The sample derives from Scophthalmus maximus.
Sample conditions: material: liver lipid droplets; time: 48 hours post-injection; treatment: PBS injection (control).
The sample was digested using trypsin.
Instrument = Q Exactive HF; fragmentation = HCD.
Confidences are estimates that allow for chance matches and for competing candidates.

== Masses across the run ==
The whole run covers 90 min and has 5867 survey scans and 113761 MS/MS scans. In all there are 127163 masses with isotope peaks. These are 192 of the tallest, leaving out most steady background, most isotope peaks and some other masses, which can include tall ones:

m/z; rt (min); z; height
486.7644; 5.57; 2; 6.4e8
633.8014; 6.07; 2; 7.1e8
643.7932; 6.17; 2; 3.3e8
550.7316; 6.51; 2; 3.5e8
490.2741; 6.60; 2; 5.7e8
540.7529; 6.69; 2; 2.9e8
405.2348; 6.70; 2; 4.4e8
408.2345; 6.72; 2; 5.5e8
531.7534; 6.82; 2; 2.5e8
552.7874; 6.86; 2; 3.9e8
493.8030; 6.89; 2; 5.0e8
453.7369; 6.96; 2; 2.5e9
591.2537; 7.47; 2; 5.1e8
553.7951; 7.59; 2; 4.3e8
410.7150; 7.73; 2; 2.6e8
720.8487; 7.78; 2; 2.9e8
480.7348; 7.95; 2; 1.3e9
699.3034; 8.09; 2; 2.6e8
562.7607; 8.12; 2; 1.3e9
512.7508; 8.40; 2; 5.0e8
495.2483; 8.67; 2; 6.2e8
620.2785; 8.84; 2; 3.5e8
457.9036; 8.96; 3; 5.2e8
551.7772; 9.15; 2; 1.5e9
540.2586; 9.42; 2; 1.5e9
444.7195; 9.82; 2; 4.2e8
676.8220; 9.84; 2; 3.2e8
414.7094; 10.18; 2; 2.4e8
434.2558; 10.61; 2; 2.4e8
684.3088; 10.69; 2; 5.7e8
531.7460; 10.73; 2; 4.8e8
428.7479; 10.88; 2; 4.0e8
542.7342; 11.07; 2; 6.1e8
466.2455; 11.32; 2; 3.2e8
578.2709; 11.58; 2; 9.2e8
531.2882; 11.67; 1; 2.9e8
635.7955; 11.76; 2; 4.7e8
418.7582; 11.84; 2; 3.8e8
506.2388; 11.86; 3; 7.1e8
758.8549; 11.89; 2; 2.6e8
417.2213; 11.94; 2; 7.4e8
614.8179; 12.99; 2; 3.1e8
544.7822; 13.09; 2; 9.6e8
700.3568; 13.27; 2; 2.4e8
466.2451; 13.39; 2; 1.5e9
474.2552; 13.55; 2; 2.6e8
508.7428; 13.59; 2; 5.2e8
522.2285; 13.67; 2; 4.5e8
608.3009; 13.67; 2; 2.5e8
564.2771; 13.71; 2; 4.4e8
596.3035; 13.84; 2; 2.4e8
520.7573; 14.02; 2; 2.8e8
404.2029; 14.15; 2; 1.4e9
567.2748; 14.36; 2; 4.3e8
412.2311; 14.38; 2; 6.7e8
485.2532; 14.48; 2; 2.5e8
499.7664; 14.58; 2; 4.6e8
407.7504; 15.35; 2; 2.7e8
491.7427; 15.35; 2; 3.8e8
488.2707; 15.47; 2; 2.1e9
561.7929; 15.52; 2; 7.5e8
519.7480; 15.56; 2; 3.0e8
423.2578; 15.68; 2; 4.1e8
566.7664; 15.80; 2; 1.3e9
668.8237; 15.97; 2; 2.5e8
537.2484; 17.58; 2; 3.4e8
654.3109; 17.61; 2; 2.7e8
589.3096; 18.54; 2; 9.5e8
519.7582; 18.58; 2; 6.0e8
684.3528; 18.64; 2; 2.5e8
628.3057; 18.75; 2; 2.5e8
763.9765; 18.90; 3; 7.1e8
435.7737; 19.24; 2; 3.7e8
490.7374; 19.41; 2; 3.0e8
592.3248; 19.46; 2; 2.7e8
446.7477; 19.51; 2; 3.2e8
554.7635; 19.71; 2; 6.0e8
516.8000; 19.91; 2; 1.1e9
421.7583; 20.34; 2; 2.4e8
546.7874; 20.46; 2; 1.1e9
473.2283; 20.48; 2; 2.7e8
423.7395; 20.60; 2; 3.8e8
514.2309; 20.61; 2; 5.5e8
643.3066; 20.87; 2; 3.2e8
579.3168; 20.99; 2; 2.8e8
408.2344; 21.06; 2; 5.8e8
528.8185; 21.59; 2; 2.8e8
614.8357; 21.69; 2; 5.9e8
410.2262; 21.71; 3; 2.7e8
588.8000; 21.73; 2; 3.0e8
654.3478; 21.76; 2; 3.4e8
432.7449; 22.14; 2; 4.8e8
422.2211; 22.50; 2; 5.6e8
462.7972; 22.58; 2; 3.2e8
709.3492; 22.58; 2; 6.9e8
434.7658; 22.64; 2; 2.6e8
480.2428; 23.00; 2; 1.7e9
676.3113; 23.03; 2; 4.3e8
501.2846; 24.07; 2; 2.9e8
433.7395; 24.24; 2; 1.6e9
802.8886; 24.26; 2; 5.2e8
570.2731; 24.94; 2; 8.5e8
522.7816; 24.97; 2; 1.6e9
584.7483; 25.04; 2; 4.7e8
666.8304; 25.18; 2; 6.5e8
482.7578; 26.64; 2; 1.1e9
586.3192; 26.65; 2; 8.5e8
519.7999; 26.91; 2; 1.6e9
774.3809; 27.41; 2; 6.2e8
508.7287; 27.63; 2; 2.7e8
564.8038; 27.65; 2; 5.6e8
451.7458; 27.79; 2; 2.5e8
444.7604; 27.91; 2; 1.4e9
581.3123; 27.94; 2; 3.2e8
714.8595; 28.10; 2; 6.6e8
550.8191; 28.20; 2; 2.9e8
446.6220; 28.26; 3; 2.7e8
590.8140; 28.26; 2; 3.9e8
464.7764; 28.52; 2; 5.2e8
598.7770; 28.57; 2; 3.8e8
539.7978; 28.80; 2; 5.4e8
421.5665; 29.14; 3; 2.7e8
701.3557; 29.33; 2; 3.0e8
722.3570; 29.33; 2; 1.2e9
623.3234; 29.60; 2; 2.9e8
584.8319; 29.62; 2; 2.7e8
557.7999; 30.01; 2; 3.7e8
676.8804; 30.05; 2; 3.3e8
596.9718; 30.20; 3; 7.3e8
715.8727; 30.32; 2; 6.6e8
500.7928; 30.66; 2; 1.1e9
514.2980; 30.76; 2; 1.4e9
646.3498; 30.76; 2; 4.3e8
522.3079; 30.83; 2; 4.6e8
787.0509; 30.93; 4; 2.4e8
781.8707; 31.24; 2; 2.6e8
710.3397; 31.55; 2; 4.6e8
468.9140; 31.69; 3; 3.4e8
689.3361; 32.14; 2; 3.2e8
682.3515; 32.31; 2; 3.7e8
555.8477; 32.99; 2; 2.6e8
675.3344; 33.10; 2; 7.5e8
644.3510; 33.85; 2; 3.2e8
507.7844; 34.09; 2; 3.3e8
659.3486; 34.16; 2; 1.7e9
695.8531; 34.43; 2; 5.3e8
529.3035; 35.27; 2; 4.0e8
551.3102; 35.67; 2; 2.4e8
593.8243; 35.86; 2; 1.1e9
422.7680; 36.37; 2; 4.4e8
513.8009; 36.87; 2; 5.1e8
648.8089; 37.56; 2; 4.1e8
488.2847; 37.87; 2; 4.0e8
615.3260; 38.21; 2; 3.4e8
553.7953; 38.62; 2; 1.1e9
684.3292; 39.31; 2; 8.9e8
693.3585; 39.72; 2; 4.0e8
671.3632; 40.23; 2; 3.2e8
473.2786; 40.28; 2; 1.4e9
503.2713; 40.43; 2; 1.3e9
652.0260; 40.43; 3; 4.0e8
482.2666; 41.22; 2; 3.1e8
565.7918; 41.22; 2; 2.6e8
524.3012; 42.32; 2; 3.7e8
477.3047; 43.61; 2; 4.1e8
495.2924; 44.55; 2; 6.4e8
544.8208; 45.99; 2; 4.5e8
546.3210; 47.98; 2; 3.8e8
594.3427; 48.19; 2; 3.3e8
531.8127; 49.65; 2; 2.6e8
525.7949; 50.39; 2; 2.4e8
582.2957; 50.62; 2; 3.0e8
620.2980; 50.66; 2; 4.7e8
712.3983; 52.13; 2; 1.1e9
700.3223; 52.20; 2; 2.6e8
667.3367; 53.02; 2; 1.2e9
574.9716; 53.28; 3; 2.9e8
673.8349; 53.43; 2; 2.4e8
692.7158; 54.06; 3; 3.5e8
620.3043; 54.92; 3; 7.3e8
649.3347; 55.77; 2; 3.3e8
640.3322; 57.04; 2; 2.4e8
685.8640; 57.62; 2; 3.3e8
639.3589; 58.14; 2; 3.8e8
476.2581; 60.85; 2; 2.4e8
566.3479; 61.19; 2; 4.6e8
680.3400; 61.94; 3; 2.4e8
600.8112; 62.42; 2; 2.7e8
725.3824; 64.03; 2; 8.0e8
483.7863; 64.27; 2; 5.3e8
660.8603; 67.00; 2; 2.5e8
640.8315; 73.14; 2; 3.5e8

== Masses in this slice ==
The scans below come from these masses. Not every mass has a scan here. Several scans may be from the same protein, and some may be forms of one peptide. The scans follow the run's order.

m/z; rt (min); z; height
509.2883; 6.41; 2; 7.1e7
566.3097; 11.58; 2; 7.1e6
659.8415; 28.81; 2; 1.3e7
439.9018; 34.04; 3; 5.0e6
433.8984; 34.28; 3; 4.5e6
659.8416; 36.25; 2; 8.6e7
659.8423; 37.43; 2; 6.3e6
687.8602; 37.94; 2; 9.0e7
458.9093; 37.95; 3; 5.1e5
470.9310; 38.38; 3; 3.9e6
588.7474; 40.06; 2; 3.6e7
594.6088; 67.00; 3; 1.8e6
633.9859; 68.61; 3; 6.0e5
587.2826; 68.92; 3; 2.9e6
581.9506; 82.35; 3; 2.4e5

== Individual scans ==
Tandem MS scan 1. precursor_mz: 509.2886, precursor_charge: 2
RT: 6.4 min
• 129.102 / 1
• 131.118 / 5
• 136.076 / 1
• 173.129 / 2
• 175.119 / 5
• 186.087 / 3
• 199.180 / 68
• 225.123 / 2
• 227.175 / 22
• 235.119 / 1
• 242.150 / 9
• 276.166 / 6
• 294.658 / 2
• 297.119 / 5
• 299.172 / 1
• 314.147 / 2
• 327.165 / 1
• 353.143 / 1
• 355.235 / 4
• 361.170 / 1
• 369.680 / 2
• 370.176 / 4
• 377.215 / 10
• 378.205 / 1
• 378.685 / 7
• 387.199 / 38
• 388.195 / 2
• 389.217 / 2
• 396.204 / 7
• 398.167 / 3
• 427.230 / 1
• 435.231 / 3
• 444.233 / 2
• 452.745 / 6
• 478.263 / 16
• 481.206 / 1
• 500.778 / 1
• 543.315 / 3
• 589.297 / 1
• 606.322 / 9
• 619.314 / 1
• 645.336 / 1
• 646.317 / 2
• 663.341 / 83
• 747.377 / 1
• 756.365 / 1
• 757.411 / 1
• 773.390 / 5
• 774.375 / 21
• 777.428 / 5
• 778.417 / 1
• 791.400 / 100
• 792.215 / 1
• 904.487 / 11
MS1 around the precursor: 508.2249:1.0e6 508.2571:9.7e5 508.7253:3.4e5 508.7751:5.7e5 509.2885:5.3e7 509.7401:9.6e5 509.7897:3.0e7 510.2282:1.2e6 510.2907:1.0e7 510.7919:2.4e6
Best match: LLQGQTTTR
How sure: secure, 99%
Source protein: Keratin 8 (LOC118316376, A0A8D2ZVV4) (or a close relative)
Annotated peaks:
175.119  y1
186.087  internal QG
199.180  a2
227.175  b2
242.150  internal LQ
276.166  y2
294.658  y5-H2O^2+
299.172  internal LQG
314.147  internal QGQ
355.235  b3
377.215  y3
387.199  y7-H2O^2+
396.204  y7^2+
427.230  internal LQGQ
444.233  y8-NH3^2+
452.745  y8^2+
478.263  y4
500.778  p-NH3^2+
589.297  y5-NH3
606.322  y5
645.336  y6-H2O
646.317  y6-NH3
663.341  y6
773.390  y7-H2O
774.375  y7-NH3
791.400  y7
904.487  y8

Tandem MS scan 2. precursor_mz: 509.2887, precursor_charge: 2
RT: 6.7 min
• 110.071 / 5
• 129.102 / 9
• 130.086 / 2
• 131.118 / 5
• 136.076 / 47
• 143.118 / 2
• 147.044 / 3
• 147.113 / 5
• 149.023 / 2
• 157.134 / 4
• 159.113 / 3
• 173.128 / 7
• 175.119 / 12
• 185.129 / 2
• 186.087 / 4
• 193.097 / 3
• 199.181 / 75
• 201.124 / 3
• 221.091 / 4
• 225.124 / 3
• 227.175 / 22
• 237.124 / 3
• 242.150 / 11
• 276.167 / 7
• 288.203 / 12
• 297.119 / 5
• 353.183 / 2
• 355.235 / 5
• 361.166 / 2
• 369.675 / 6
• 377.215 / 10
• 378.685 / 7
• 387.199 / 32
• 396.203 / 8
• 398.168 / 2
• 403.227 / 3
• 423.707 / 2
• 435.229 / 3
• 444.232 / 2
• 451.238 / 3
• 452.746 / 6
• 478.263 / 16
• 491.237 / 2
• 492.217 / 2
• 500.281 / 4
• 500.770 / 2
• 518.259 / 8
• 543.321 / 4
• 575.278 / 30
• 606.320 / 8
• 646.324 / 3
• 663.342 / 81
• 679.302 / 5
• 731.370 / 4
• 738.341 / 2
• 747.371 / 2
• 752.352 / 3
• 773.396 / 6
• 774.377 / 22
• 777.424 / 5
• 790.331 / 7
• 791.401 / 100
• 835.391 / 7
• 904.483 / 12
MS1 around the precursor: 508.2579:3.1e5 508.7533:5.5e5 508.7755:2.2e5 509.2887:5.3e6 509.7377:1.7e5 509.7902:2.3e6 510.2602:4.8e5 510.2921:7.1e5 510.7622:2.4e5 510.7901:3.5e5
The same precursor as scan 1 and at about the same time. Shared peaks include scan 1's y3, y4, y5, y6, y7, y7^2+, y8 and y8^2+.
Best match: LLQGQTTTR
How sure: secure, 99%
Source protein: Keratin 8 (LOC118316376, A0A8D2ZVV4) (or a close relative)
Annotated peaks:
175.119  y1
186.087  internal QG
199.181  a2
227.175  b2
242.150  internal LQ
276.167  y2
355.235  b3
377.215  y3
387.199  y7-H2O^2+
396.203  y7^2+
444.232  y8-NH3^2+
452.746  y8^2+
478.263  y4
500.281  p-H2O^2+
500.770  p-NH3^2+
606.320  y5
663.342  y6
773.396  y7-H2O
774.377  y7-NH3
791.401  y7
904.483  y8

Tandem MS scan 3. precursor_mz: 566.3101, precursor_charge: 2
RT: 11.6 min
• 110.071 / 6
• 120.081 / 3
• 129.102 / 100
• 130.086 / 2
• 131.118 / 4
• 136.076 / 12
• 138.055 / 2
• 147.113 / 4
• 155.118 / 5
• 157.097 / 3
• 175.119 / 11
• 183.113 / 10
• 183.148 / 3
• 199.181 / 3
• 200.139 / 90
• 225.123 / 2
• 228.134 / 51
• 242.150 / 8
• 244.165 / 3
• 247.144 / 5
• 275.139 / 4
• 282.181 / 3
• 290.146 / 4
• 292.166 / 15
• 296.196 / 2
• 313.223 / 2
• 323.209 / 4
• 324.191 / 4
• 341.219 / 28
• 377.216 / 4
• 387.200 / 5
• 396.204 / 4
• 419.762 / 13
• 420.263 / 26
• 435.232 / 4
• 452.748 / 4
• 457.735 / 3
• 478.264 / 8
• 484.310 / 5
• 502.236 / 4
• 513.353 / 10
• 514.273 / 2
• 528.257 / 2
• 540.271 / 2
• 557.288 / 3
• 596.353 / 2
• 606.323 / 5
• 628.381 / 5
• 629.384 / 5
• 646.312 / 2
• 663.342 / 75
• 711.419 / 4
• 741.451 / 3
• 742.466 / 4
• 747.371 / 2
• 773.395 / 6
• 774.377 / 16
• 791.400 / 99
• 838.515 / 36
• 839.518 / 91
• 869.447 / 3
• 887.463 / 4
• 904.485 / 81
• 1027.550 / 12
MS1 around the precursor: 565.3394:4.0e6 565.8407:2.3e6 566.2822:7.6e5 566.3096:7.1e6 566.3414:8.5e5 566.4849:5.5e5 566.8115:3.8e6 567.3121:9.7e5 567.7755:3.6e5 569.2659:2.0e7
Compared with scan 2, this peptide measures about 114.04 Da heavier. Shared peaks include scan 2's y3, y4, y5, y6, y7, y7^2+, y8 and y8^2+. Shifted by that mass: that scan's b2 to 341.219 (b3 here).
Best match: NLLQGQTTTR
How sure: secure, 99%
Source protein: Keratin 8 (LOC118316376, A0A8D2ZVV4) (or a close relative)
Annotated peaks:
175.119  y1
200.139  a2
228.134  b2
242.150  internal LQ
313.223  a3
323.209  b3-H2O
324.191  b3-NH3
341.219  b3
377.216  y3
387.200  y7-H2O^2+
396.204  y7^2+
452.748  y8^2+
478.264  y4
606.323  y5
646.312  y6-NH3
663.342  y6
773.395  y7-H2O
774.377  y7-NH3
791.400  y7
887.463  y8-NH3
904.485  y8

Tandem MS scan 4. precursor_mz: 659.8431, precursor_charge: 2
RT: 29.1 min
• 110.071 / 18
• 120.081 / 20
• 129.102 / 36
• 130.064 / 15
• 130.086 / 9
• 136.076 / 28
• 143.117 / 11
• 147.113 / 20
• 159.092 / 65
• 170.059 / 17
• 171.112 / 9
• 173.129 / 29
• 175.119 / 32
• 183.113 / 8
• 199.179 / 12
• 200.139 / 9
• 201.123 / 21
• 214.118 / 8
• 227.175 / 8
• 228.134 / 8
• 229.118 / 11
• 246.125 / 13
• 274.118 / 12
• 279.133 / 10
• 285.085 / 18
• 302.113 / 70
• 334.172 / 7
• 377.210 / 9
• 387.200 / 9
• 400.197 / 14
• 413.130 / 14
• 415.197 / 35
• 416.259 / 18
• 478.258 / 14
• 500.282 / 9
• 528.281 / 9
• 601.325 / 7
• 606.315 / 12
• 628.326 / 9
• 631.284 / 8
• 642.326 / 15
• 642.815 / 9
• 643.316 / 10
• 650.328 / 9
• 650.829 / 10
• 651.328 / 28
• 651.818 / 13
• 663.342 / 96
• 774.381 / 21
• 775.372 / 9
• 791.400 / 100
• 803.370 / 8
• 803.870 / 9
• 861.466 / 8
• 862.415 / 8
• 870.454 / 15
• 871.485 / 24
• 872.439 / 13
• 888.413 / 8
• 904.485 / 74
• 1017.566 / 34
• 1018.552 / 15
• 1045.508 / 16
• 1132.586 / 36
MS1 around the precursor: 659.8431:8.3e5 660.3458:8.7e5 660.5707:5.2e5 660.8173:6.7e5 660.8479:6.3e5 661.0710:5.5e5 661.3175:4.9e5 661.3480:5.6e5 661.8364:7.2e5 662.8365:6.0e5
Compared with scan 3, the neutral mass is about 187.07 Da heavier. The peaks in common include that scan's y1, y3, y4, y5, y6, y7 and y8. Moved by the same mass: scan 3's b2 to 415.197 (b3 here), b3 to 528.281 (b4 here).
Best match: WN(+0.98)LLQGQTTTR
How sure: secure, 99%
Source protein: Keratin 8 (LOC118316376, A0A8D2ZVV4) (or a close relative)
Annotated peaks:
159.092  imm W
175.119  y1
199.179  internal LL-CO
201.123  internal N(+0.98)L-CO
227.175  internal LL
229.118  internal N(+0.98)L
274.118  a2
285.085  b2-NH3
302.113  b2
377.210  y3
387.200  a3
415.197  b3
478.258  y4
500.282  y9-H2O^2+
528.281  b4
606.315  y5
650.829  p-H2O^2+
651.328  p-NH3^2+
663.342  y6
774.381  y7-NH3
791.400  y7
904.485  y8
1017.566  y9
1132.586  y10

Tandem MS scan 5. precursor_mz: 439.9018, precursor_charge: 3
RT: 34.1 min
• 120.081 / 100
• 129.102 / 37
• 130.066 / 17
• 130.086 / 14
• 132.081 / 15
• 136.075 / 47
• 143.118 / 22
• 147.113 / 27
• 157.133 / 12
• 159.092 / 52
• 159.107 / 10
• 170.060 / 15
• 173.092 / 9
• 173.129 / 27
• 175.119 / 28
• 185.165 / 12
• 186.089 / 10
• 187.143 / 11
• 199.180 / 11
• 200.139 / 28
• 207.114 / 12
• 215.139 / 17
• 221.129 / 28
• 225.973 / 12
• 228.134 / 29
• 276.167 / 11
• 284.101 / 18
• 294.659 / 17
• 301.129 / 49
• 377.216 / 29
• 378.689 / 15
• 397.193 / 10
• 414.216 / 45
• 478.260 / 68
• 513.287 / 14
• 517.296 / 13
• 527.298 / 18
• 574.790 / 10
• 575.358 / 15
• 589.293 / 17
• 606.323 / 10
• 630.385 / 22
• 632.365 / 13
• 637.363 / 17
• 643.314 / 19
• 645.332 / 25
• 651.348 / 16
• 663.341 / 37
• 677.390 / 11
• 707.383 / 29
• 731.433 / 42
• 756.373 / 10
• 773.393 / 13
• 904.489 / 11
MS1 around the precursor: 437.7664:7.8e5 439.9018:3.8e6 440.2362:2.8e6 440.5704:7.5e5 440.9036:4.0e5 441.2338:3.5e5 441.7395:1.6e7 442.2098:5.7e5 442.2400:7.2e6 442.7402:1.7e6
Relative to scan 4, the neutral mass is about 0.99 Da lighter. Recurring here: scan 4's y1, y3, y4, y5, y6 and y8. Shifted by that mass: that scan's b2 to 301.129, b3 to 414.216, b4 to 527.298.
Best match: WNLLQGQTTTR
How sure: secure, 99%
Source protein: Keratin 8 (LOC118316376, A0A8D2ZVV4) (or a close relative)
Annotated peaks:
159.092  imm W
175.119  y1
276.167  y2
284.101  b2-NH3
294.659  y5-H2O^2+
301.129  b2
377.216  y3
397.193  b3-NH3
414.216  b3
478.260  y4
527.298  b4
589.293  y5-NH3
606.323  y5
645.332  y6-H2O
663.341  y6
773.393  y7-H2O
904.489  y8

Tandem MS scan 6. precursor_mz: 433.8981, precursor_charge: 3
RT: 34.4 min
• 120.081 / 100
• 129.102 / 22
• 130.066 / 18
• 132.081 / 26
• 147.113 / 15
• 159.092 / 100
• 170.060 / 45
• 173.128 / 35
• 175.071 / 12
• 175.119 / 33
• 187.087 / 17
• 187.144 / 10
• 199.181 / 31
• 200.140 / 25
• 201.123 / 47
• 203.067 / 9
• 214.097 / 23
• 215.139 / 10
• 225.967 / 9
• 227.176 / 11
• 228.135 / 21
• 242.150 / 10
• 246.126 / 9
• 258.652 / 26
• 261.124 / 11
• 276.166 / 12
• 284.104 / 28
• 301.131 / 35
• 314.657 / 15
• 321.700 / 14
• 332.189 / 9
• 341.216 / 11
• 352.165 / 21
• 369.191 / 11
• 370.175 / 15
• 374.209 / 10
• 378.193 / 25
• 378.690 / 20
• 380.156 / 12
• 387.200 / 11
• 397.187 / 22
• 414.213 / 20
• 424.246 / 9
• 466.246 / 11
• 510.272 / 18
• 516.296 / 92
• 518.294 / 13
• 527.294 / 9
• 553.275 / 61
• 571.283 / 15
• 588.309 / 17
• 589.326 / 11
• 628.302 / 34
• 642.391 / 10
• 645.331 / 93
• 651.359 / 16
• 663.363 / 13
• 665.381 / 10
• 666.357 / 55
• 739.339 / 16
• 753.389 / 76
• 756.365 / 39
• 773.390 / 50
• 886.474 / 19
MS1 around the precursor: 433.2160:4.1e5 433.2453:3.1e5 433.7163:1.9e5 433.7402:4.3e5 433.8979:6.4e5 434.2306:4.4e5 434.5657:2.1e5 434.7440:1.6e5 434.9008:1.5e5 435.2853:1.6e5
Best match: WNLLQGQT(-18.01)TTR
How sure: uncertain, 45%
Other possibilities: WNLLQGQTT(-18.01)TR - uncertain, 45%; another sequence or form - outside chance, 10%
Source protein: Keratin 8 (LOC118316376, A0A8D2ZVV4) (or a close relative)
Annotated peaks (top candidate):
159.092  imm W
175.119  y1
276.166  y2
284.104  b2-NH3
301.131  b2
314.657  y6-NH3^2+
341.216  internal NLL
370.175  internal GQT(-18.01)T
378.193  y7-H2O^2+
387.200  y7^2+
397.187  b3-NH3
414.213  b3
510.272  b4-NH3
527.294  b4
571.283  y5-NH3
588.309  y5
628.302  y6-NH3
645.331  y6
756.365  y7-NH3
773.390  y7
886.474  y8

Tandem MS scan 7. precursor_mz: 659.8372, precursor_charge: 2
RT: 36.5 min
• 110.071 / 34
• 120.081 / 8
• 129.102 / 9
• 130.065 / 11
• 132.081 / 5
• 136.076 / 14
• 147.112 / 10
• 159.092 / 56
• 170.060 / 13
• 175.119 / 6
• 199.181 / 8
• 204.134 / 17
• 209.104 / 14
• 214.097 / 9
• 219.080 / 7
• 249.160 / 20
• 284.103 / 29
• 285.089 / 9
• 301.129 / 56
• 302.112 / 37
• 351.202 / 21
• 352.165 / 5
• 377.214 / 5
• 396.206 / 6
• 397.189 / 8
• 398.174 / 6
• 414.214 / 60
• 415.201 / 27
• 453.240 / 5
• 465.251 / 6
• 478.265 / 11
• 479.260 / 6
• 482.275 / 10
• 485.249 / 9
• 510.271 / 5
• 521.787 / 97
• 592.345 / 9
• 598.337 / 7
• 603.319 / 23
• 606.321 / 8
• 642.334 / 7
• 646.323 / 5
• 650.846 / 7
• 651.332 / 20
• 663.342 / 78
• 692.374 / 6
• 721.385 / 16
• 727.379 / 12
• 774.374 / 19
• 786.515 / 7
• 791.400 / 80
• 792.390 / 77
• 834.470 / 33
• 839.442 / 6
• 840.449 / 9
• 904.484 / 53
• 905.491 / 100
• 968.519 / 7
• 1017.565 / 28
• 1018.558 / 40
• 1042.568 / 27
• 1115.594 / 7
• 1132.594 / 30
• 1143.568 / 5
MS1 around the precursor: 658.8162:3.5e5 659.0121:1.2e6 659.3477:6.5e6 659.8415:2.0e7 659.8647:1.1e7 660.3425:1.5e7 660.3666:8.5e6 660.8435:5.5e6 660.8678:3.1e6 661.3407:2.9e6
Same precursor as scan 4, but 7 min later. The peaks in common include that scan's y3, y4, y5, y6, y7, y8, y9 and y10.
Best match: WN(+0.98)LLQGQTTTR
How sure: probable, 85%
Other possibilities: another sequence or form - outside chance, 15%
Source protein: Keratin 8 (LOC118316376, A0A8D2ZVV4) (or a close relative)
Annotated peaks:
159.092  imm W
175.119  y1
284.103  b2-H2O
285.089  b2-NH3
302.112  b2
377.214  y3
396.206  y7^2+
397.189  b3-H2O
398.174  b3-NH3
415.201  b3
478.265  y4
510.271  b4-H2O
606.321  y5
646.323  y6-NH3
651.332  p-NH3^2+
663.342  y6
774.374  y7-NH3
791.400  y7
904.484  y8
1017.565  y9
1132.594  y10

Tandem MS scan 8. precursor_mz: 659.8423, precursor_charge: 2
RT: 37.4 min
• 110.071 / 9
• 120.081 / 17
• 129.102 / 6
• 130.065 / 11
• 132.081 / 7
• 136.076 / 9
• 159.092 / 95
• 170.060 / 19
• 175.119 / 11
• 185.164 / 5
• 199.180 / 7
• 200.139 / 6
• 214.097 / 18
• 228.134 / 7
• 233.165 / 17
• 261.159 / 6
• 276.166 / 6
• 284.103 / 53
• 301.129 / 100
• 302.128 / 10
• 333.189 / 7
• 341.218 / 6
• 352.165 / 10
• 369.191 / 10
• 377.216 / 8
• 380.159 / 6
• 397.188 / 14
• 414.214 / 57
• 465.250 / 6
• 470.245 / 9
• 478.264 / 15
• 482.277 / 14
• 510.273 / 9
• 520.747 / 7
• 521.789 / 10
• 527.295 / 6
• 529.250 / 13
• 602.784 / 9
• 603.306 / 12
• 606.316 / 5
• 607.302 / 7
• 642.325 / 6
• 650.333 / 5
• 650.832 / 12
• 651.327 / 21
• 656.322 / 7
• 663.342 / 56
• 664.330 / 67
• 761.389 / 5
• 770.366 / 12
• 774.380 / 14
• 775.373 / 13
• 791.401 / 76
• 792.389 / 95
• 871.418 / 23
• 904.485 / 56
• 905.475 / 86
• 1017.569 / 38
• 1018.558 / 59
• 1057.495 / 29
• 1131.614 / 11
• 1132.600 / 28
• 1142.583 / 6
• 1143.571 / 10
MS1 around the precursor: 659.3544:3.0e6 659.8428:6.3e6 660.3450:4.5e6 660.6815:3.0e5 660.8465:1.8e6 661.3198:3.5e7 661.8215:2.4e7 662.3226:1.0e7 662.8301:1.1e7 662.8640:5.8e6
Same precursor as scan 4, but 8 min later. A modification may sit on another residue here, which would move the fragments between the two sites. Recurring here: scan 4's y1, y3, y4 and y10.
Best match: WNLLQGQ(+0.98)TTTR
How sure: probable, 85%
Other possibilities: WNLLQ(+0.98)GQTTTR - outside chance, 15%
Source protein: Keratin 8 (LOC118316376, A0A8D2ZVV4) (or a close relative)
Annotated peaks (top candidate):
159.092  imm W
175.119  y1
200.139  internal NL-CO
228.134  internal NL
276.166  y2
284.103  b2-NH3
301.129  b2
341.218  internal NLL
377.216  y3
397.188  b3-NH3
414.214  b3
478.264  y4
510.273  b4-NH3
527.295  b4
607.302  y5
650.832  p-H2O^2+
651.327  p-NH3^2+
664.330  y6
774.380  y7-H2O
775.373  y7-NH3
792.389  y7
905.475  y8
1018.558  y9
1132.600  y10

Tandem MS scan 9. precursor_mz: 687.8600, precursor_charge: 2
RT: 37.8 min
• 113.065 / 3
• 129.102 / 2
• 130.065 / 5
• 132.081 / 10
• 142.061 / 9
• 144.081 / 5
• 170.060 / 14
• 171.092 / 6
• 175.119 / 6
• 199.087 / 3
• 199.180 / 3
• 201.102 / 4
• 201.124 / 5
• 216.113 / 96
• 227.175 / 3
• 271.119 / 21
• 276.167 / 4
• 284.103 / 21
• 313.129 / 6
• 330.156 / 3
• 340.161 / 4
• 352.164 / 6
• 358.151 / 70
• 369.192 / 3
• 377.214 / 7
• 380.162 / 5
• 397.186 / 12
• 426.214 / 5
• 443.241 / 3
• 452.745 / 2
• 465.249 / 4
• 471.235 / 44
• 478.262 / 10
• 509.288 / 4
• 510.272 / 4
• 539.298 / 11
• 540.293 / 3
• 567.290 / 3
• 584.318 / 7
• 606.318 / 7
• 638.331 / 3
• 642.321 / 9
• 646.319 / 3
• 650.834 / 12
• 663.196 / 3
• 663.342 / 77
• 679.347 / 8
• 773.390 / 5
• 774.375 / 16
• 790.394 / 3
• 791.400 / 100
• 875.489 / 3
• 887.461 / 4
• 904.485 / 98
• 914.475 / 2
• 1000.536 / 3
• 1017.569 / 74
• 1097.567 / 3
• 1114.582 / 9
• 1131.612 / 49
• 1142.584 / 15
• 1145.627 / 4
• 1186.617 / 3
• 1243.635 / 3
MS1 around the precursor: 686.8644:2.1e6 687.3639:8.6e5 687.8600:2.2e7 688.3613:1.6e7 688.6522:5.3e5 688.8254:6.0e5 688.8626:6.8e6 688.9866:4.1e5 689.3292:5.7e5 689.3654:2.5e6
Against scan 5, the neutral mass is about 57.02 Da heavier. Recurring here: that scan's y1, y2, y3, y4, y5, y6 and y8. Shifted by that mass: scan 5's b2 to 358.151, b3 to 471.235, b4 to 584.318.
Best match: (+57.02)-WNLLQGQTTTR
How sure: probable, 90%
Source protein: Keratin 8 (LOC118316376, A0A8D2ZVV4) (or a close relative)
Annotated peaks:
175.119  y1
199.180  internal LL-CO
216.113  a1
227.175  internal LL
276.167  y2
330.156  a2
358.151  b2
377.214  y3
443.241  a3
452.745  y8^2+
471.235  b3
478.262  y4
509.288  y9^2+
567.290  b4-NH3
584.318  b4
606.318  y5
646.319  y6-NH3
663.342  y6
679.347  p-NH3^2+
773.390  y7-H2O
774.375  y7-NH3
791.400  y7
887.461  y8-NH3
904.485  y8
1000.536  y9-NH3
1017.569  y9
1114.582  y10-NH3
1131.612  y10

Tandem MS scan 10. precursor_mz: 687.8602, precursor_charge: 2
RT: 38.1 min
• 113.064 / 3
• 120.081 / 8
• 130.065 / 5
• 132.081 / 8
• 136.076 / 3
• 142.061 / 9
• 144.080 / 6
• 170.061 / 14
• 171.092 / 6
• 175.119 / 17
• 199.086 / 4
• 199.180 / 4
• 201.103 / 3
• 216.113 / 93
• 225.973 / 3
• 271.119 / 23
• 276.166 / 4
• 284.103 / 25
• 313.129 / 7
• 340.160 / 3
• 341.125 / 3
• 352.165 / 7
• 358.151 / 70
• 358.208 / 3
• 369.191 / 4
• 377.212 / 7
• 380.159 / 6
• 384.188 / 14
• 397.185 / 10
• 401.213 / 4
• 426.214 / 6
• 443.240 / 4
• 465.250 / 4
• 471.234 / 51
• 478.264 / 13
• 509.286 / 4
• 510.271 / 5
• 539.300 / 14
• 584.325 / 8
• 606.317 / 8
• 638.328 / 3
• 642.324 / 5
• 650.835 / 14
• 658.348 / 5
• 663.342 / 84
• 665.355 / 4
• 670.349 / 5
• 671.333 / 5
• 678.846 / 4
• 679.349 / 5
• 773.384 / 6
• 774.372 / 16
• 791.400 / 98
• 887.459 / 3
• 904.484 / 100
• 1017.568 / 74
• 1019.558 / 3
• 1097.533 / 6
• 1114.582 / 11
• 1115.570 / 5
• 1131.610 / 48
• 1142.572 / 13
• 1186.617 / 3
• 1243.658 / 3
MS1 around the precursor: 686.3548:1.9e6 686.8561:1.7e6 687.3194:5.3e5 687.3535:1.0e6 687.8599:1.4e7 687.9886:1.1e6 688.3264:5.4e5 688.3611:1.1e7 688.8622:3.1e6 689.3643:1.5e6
Same precursor as scan 9 and at about the same time. Shared peaks include scan 9's y4, y5, y6, y7, y8, y9, y9^2+ and y10.
Best match: (+57.02)-WNLLQGQTTTR
How sure: probable, 90%
Source protein: Keratin 8 (LOC118316376, A0A8D2ZVV4) (or a close relative)
Annotated peaks:
175.119  y1
216.113  a1
276.166  y2
341.125  b2-NH3
358.151  b2
377.212  y3
443.240  a3
471.234  b3
478.264  y4
509.286  y9^2+
584.325  b4
606.317  y5
663.342  y6
678.846  p-H2O^2+
679.349  p-NH3^2+
773.384  y7-H2O
774.372  y7-NH3
791.400  y7
887.459  y8-NH3
904.484  y8
1017.568  y9
1114.582  y10-NH3
1131.610  y10

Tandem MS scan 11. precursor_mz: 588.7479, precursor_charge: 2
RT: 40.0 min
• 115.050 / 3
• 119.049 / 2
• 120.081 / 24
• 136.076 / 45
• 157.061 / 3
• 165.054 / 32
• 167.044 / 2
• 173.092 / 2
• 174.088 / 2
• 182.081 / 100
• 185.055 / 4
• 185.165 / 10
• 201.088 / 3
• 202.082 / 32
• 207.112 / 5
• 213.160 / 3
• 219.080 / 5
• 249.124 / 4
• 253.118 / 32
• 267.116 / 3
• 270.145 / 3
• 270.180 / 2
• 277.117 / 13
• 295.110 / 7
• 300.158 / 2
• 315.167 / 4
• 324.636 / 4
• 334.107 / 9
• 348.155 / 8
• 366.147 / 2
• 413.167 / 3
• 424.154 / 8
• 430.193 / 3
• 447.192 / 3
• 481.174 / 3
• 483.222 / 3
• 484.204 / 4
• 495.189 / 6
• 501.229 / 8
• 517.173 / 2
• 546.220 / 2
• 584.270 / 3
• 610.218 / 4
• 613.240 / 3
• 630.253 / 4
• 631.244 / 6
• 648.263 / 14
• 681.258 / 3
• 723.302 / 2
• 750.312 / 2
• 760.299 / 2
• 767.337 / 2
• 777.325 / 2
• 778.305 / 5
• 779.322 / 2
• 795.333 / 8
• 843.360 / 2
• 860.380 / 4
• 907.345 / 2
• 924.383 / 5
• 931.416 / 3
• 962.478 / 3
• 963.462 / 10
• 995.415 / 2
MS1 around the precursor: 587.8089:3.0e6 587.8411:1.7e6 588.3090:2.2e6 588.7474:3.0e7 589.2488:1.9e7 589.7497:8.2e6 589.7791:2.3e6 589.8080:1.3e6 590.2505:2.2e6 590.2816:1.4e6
Best match: SNIDAM(+15.99)FEAY
How sure: secure, 99%
Source protein: Keratin 8 (LOC118316376, A0A8D2ZVV4) (or a close relative)
Annotated peaks:
120.081  imm F
136.076  imm Y
173.092  internal EA-CO
174.088  a2
182.081  y1
185.055  b2-NH3
201.088  internal EA
202.082  b2
219.080  internal AM(+15.99)
249.124  internal FE-CO
253.118  y2
267.116  internal M(+15.99)F-CO
277.117  internal FE
295.110  internal M(+15.99)F
300.158  internal IDA
315.167  b3
334.107  internal DAM(+15.99)
348.155  internal FEA
366.147  internal AM(+15.99)F
413.167  b4-NH3
424.154  internal M(+15.99)FE
430.193  b4
447.192  internal IDAM(+15.99)
481.174  internal DAM(+15.99)F
483.222  b5-H2O
484.204  b5-NH3
495.189  internal AM(+15.99)FE
501.229  b5
584.270  b6-CH4SO
630.253  b6-H2O
631.244  b6-NH3
648.263  b6
767.337  a7
777.325  b7-H2O
778.305  b7-NH3
795.333  b7
860.380  b8-CH4SO
907.345  b8-NH3
924.383  b8
931.416  b9-CH4SO
995.415  b9

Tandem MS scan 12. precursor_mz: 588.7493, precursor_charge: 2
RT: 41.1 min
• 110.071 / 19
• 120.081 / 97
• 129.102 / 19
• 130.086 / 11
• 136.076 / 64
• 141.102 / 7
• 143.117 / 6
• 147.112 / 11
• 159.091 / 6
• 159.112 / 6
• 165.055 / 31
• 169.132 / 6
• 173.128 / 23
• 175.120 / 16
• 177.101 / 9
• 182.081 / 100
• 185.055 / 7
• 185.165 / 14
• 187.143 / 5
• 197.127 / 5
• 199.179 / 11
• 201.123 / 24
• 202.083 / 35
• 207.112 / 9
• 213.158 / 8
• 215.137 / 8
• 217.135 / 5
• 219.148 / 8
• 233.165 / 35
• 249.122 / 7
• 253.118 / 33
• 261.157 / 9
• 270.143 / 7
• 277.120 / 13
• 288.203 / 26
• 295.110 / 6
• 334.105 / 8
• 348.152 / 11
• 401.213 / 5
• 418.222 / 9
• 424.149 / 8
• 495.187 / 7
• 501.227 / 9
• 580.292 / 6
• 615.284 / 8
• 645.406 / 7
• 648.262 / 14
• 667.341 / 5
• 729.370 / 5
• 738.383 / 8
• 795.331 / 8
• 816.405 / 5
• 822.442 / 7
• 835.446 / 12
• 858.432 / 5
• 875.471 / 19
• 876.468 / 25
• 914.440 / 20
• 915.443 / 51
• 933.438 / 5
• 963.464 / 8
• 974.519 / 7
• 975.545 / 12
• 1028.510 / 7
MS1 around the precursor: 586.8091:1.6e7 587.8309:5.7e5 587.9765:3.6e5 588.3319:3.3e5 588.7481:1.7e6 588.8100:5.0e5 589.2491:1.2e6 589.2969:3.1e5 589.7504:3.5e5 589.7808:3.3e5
The same precursor as scan 11. Shared peaks include that scan's b2, b5, b6, b7, y1 and y2.
Best match: SNIDAM(+15.99)FEAY
How sure: secure, 99%
Source protein: Keratin 8 (LOC118316376, A0A8D2ZVV4) (or a close relative)
Annotated peaks:
120.081  imm F
136.076  imm Y
182.081  y1
185.055  b2-NH3
202.083  b2
253.118  y2
334.105  internal DAM(+15.99)
348.152  internal FEA
495.187  internal AM(+15.99)FE
501.227  b5
648.262  b6
795.331  b7

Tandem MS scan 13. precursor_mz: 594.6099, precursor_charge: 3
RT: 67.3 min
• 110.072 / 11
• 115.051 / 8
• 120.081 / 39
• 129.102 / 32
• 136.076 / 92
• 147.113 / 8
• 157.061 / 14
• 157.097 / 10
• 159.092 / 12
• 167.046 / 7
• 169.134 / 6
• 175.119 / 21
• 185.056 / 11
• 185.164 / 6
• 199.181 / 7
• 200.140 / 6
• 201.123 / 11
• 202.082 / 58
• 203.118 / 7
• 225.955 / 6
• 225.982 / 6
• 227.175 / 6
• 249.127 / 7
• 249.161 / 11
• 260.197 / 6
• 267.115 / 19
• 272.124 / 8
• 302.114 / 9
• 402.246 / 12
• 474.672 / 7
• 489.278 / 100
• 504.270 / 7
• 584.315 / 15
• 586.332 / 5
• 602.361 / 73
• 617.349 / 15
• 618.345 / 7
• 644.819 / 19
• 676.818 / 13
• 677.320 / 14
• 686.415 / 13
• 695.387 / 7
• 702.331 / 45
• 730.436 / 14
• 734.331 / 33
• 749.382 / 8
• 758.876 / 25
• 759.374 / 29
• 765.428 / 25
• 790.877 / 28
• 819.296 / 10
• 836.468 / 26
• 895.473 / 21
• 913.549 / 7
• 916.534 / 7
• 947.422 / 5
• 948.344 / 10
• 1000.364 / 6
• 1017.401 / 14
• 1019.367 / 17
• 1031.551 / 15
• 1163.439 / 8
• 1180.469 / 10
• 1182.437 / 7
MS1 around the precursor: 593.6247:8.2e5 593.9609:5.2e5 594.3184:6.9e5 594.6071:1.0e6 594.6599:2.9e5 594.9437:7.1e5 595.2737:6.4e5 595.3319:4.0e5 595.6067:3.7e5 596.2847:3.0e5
Best match: SNIDAM(+15.99)FEAYISNLR and a sodium ion in place of a proton (+21.982 Da), position not fixed by the fragments
How sure: probable, 90%
Source protein: Keratin 8 (LOC118316376, A0A8D2ZVV4) (or a close relative)
Annotated peaks:
120.081  imm F
136.076  imm Y
175.119  y1
185.056  b2-NH3
201.123  internal IS
202.082  b2
402.246  y3
489.278  y4
602.361  y5
644.819  y11-CH4SO^2+
676.818  y11^2+
677.320  y11^2+ 13C
702.331  y12-CH4SO^2+
734.331  y12^2+
758.876  y13-CH4SO^2+
759.374  y13-CH4SO^2+ 13C
765.428  y6
790.877  y13^2+
836.468  y7
1000.364  b9-NH3
1017.401  b9
1163.439  b10-NH3
1180.469  b10

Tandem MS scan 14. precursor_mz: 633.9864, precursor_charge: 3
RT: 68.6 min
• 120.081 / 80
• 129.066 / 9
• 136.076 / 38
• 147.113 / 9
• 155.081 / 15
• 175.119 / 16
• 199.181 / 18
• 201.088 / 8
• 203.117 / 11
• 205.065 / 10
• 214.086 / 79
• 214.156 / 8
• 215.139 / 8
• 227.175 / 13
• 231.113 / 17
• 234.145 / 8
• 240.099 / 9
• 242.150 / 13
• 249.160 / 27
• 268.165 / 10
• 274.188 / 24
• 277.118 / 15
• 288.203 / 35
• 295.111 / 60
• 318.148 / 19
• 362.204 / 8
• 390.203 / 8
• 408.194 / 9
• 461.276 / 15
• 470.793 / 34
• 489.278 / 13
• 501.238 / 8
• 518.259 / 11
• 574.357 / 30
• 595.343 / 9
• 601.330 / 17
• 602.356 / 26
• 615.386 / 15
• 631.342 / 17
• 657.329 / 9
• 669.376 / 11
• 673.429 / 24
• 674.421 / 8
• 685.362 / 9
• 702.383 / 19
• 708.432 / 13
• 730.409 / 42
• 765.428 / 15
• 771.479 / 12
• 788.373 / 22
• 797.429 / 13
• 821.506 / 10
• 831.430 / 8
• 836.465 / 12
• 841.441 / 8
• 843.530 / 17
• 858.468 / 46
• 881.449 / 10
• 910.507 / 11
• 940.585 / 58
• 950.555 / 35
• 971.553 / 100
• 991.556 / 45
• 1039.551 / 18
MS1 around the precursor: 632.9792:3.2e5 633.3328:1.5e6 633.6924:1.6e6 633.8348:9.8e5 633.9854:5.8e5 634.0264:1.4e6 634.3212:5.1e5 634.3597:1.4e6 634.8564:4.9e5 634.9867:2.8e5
Compared with scan 13, the neutral mass is about 118.13 Da heavier. Shared peaks include that scan's y1, y4, y5, y6 and y7.
Best match: RSNIDAMFEAYISNLR
How sure: probable, 85%
Other possibilities: another sequence or form - outside chance, 15%
Source protein: Keratin 8 (LOC118316376, A0A8D2ZVV4) (or a close relative)
Annotated peaks:
120.081  imm F
136.076  imm Y
175.119  y1
288.203  y2
489.278  y4
602.356  y5
657.329  b6
765.428  y6
788.373  b7
836.465  y7

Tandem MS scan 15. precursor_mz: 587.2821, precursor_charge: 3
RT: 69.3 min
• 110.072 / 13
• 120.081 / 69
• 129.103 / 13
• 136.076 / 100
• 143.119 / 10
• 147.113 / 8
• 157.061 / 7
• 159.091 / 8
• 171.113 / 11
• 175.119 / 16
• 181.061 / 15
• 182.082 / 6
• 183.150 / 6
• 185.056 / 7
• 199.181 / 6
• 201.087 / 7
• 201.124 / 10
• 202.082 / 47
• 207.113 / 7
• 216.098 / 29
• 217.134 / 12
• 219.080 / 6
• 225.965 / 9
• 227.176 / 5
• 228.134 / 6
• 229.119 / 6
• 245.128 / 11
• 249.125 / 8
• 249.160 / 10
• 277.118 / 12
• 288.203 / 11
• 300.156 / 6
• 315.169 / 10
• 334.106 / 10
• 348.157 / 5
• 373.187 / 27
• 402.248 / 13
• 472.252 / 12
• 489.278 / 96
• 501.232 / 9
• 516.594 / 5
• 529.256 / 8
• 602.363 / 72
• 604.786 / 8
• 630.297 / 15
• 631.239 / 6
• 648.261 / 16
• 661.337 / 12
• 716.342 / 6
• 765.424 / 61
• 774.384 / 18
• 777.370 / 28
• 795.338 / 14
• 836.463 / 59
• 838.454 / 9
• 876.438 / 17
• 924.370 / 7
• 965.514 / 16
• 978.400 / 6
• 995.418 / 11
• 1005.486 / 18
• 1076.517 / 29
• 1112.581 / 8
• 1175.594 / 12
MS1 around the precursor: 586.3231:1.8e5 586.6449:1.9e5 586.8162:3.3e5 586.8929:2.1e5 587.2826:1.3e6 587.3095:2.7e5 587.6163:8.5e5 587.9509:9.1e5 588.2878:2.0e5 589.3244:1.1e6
Relative to scan 13, the neutral mass is about 21.98 Da lighter. The peaks in common include scan 13's b2, y1, y3, y4, y5, y6 and y7. Shifted by that mass: scan 13's b9 to 995.418.
Best match: SNIDAM(+15.99)FEAYISNLR
How sure: secure, 99%
Source protein: Keratin 8 (LOC118316376, A0A8D2ZVV4) (or a close relative)
Annotated peaks:
120.081  imm F
136.076  imm Y
175.119  y1
185.056  b2-NH3
201.087  internal EA
201.124  internal IS
202.082  b2
219.080  internal AM(+15.99)
228.134  internal NI
229.119  internal ID
249.125  internal FE-CO
277.118  internal FE
288.203  y2
300.156  internal IDA
315.169  b3
334.106  internal DAM(+15.99)
348.157  internal FEA
402.248  y3
472.252  y4-NH3
489.278  y4
501.232  b5
602.363  y5
631.239  b6-NH3
648.261  b6
765.424  y6
795.338  b7
836.463  y7
924.370  b8
965.514  y8
978.400  b9-NH3
995.418  b9
1112.581  y9

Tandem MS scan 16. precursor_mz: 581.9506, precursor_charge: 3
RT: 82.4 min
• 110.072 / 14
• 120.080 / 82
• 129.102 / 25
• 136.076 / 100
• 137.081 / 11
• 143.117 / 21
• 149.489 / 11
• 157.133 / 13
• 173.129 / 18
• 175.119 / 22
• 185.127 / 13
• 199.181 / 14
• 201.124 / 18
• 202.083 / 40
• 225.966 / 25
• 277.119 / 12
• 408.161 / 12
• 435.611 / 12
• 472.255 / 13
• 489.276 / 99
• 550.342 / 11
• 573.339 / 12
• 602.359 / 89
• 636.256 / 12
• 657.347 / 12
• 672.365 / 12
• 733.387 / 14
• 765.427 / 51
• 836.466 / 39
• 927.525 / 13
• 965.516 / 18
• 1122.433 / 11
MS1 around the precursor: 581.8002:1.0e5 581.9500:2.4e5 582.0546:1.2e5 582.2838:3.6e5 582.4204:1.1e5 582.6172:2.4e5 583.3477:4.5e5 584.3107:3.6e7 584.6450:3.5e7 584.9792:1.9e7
Compared with scan 15, the neutral mass is about 15.99 Da lighter. Shared peaks include scan 15's b2, y1, y4, y5, y6, y7 and y8.
Best match: SNIDAMFEAYISNLR
How sure: secure, 99%
Source protein: Keratin 8 (LOC118316376, A0A8D2ZVV4) (or a close relative)
Annotated peaks:
120.080  imm F
136.076  imm Y
137.081  imm Y 13C
173.129  internal IS-CO
175.119  y1
201.124  internal IS
202.083  b2
277.119  internal FE
408.161  internal MFE
472.255  y4-NH3
489.276  y4
602.359  y5
765.427  y6
836.466  y7
965.516  y8

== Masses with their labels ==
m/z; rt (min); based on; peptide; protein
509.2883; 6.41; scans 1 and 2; LLQGQTTTR; Keratin 8 (A0A8D2ZVV4) (or a close relative)
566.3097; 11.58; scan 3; NLLQGQTTTR; Keratin 8 (A0A8D2ZVV4) (or a close relative)
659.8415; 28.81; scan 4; WN(+0.98)LLQGQTTTR; Keratin 8 (A0A8D2ZVV4) (or a close relative)
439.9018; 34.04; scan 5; WNLLQGQTTTR; Keratin 8 (A0A8D2ZVV4) (or a close relative)
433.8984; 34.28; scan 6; WNLLQGQT(-18.01)TTR (site uncertain); Keratin 8 (A0A8D2ZVV4) (or a close relative)
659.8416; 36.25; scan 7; WN(+0.98)LLQGQTTTR; Keratin 8 (A0A8D2ZVV4) (or a close relative)
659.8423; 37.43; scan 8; WNLLQGQ(+0.98)TTTR (site uncertain); Keratin 8 (A0A8D2ZVV4) (or a close relative)
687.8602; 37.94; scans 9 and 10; (+57.02)-WNLLQGQTTTR; Keratin 8 (A0A8D2ZVV4) (or a close relative)
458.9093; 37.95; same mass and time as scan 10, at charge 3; (+57.02)-WNLLQGQTTTR; Keratin 8 (A0A8D2ZVV4) (or a close relative)
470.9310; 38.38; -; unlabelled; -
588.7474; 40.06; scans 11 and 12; SNIDAM(+15.99)FEAY; Keratin 8 (A0A8D2ZVV4) (or a close relative)
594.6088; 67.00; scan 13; SNIDAM(+15.99)FEAYISNLR and a sodium ion in place of a proton (+21.982 Da), position not fixed by the fragments; Keratin 8 (A0A8D2ZVV4) (or a close relative)
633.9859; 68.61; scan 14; RSNIDAMFEAYISNLR; Keratin 8 (A0A8D2ZVV4) (or a close relative)
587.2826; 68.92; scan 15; SNIDAM(+15.99)FEAYISNLR; Keratin 8 (A0A8D2ZVV4) (or a close relative)
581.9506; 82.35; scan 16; SNIDAMFEAYISNLR; Keratin 8 (A0A8D2ZVV4) (or a close relative)

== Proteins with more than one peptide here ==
- Scans 1, 2, 3, 4, 5, 6, 7, 8, 9, 10, 11, 12, 13, 14, 15 and 16: 6 peptides of Keratin 8 (LOC118316376, A0A8D2ZVV4). These scans cover residues 250-275 of its 639 residues.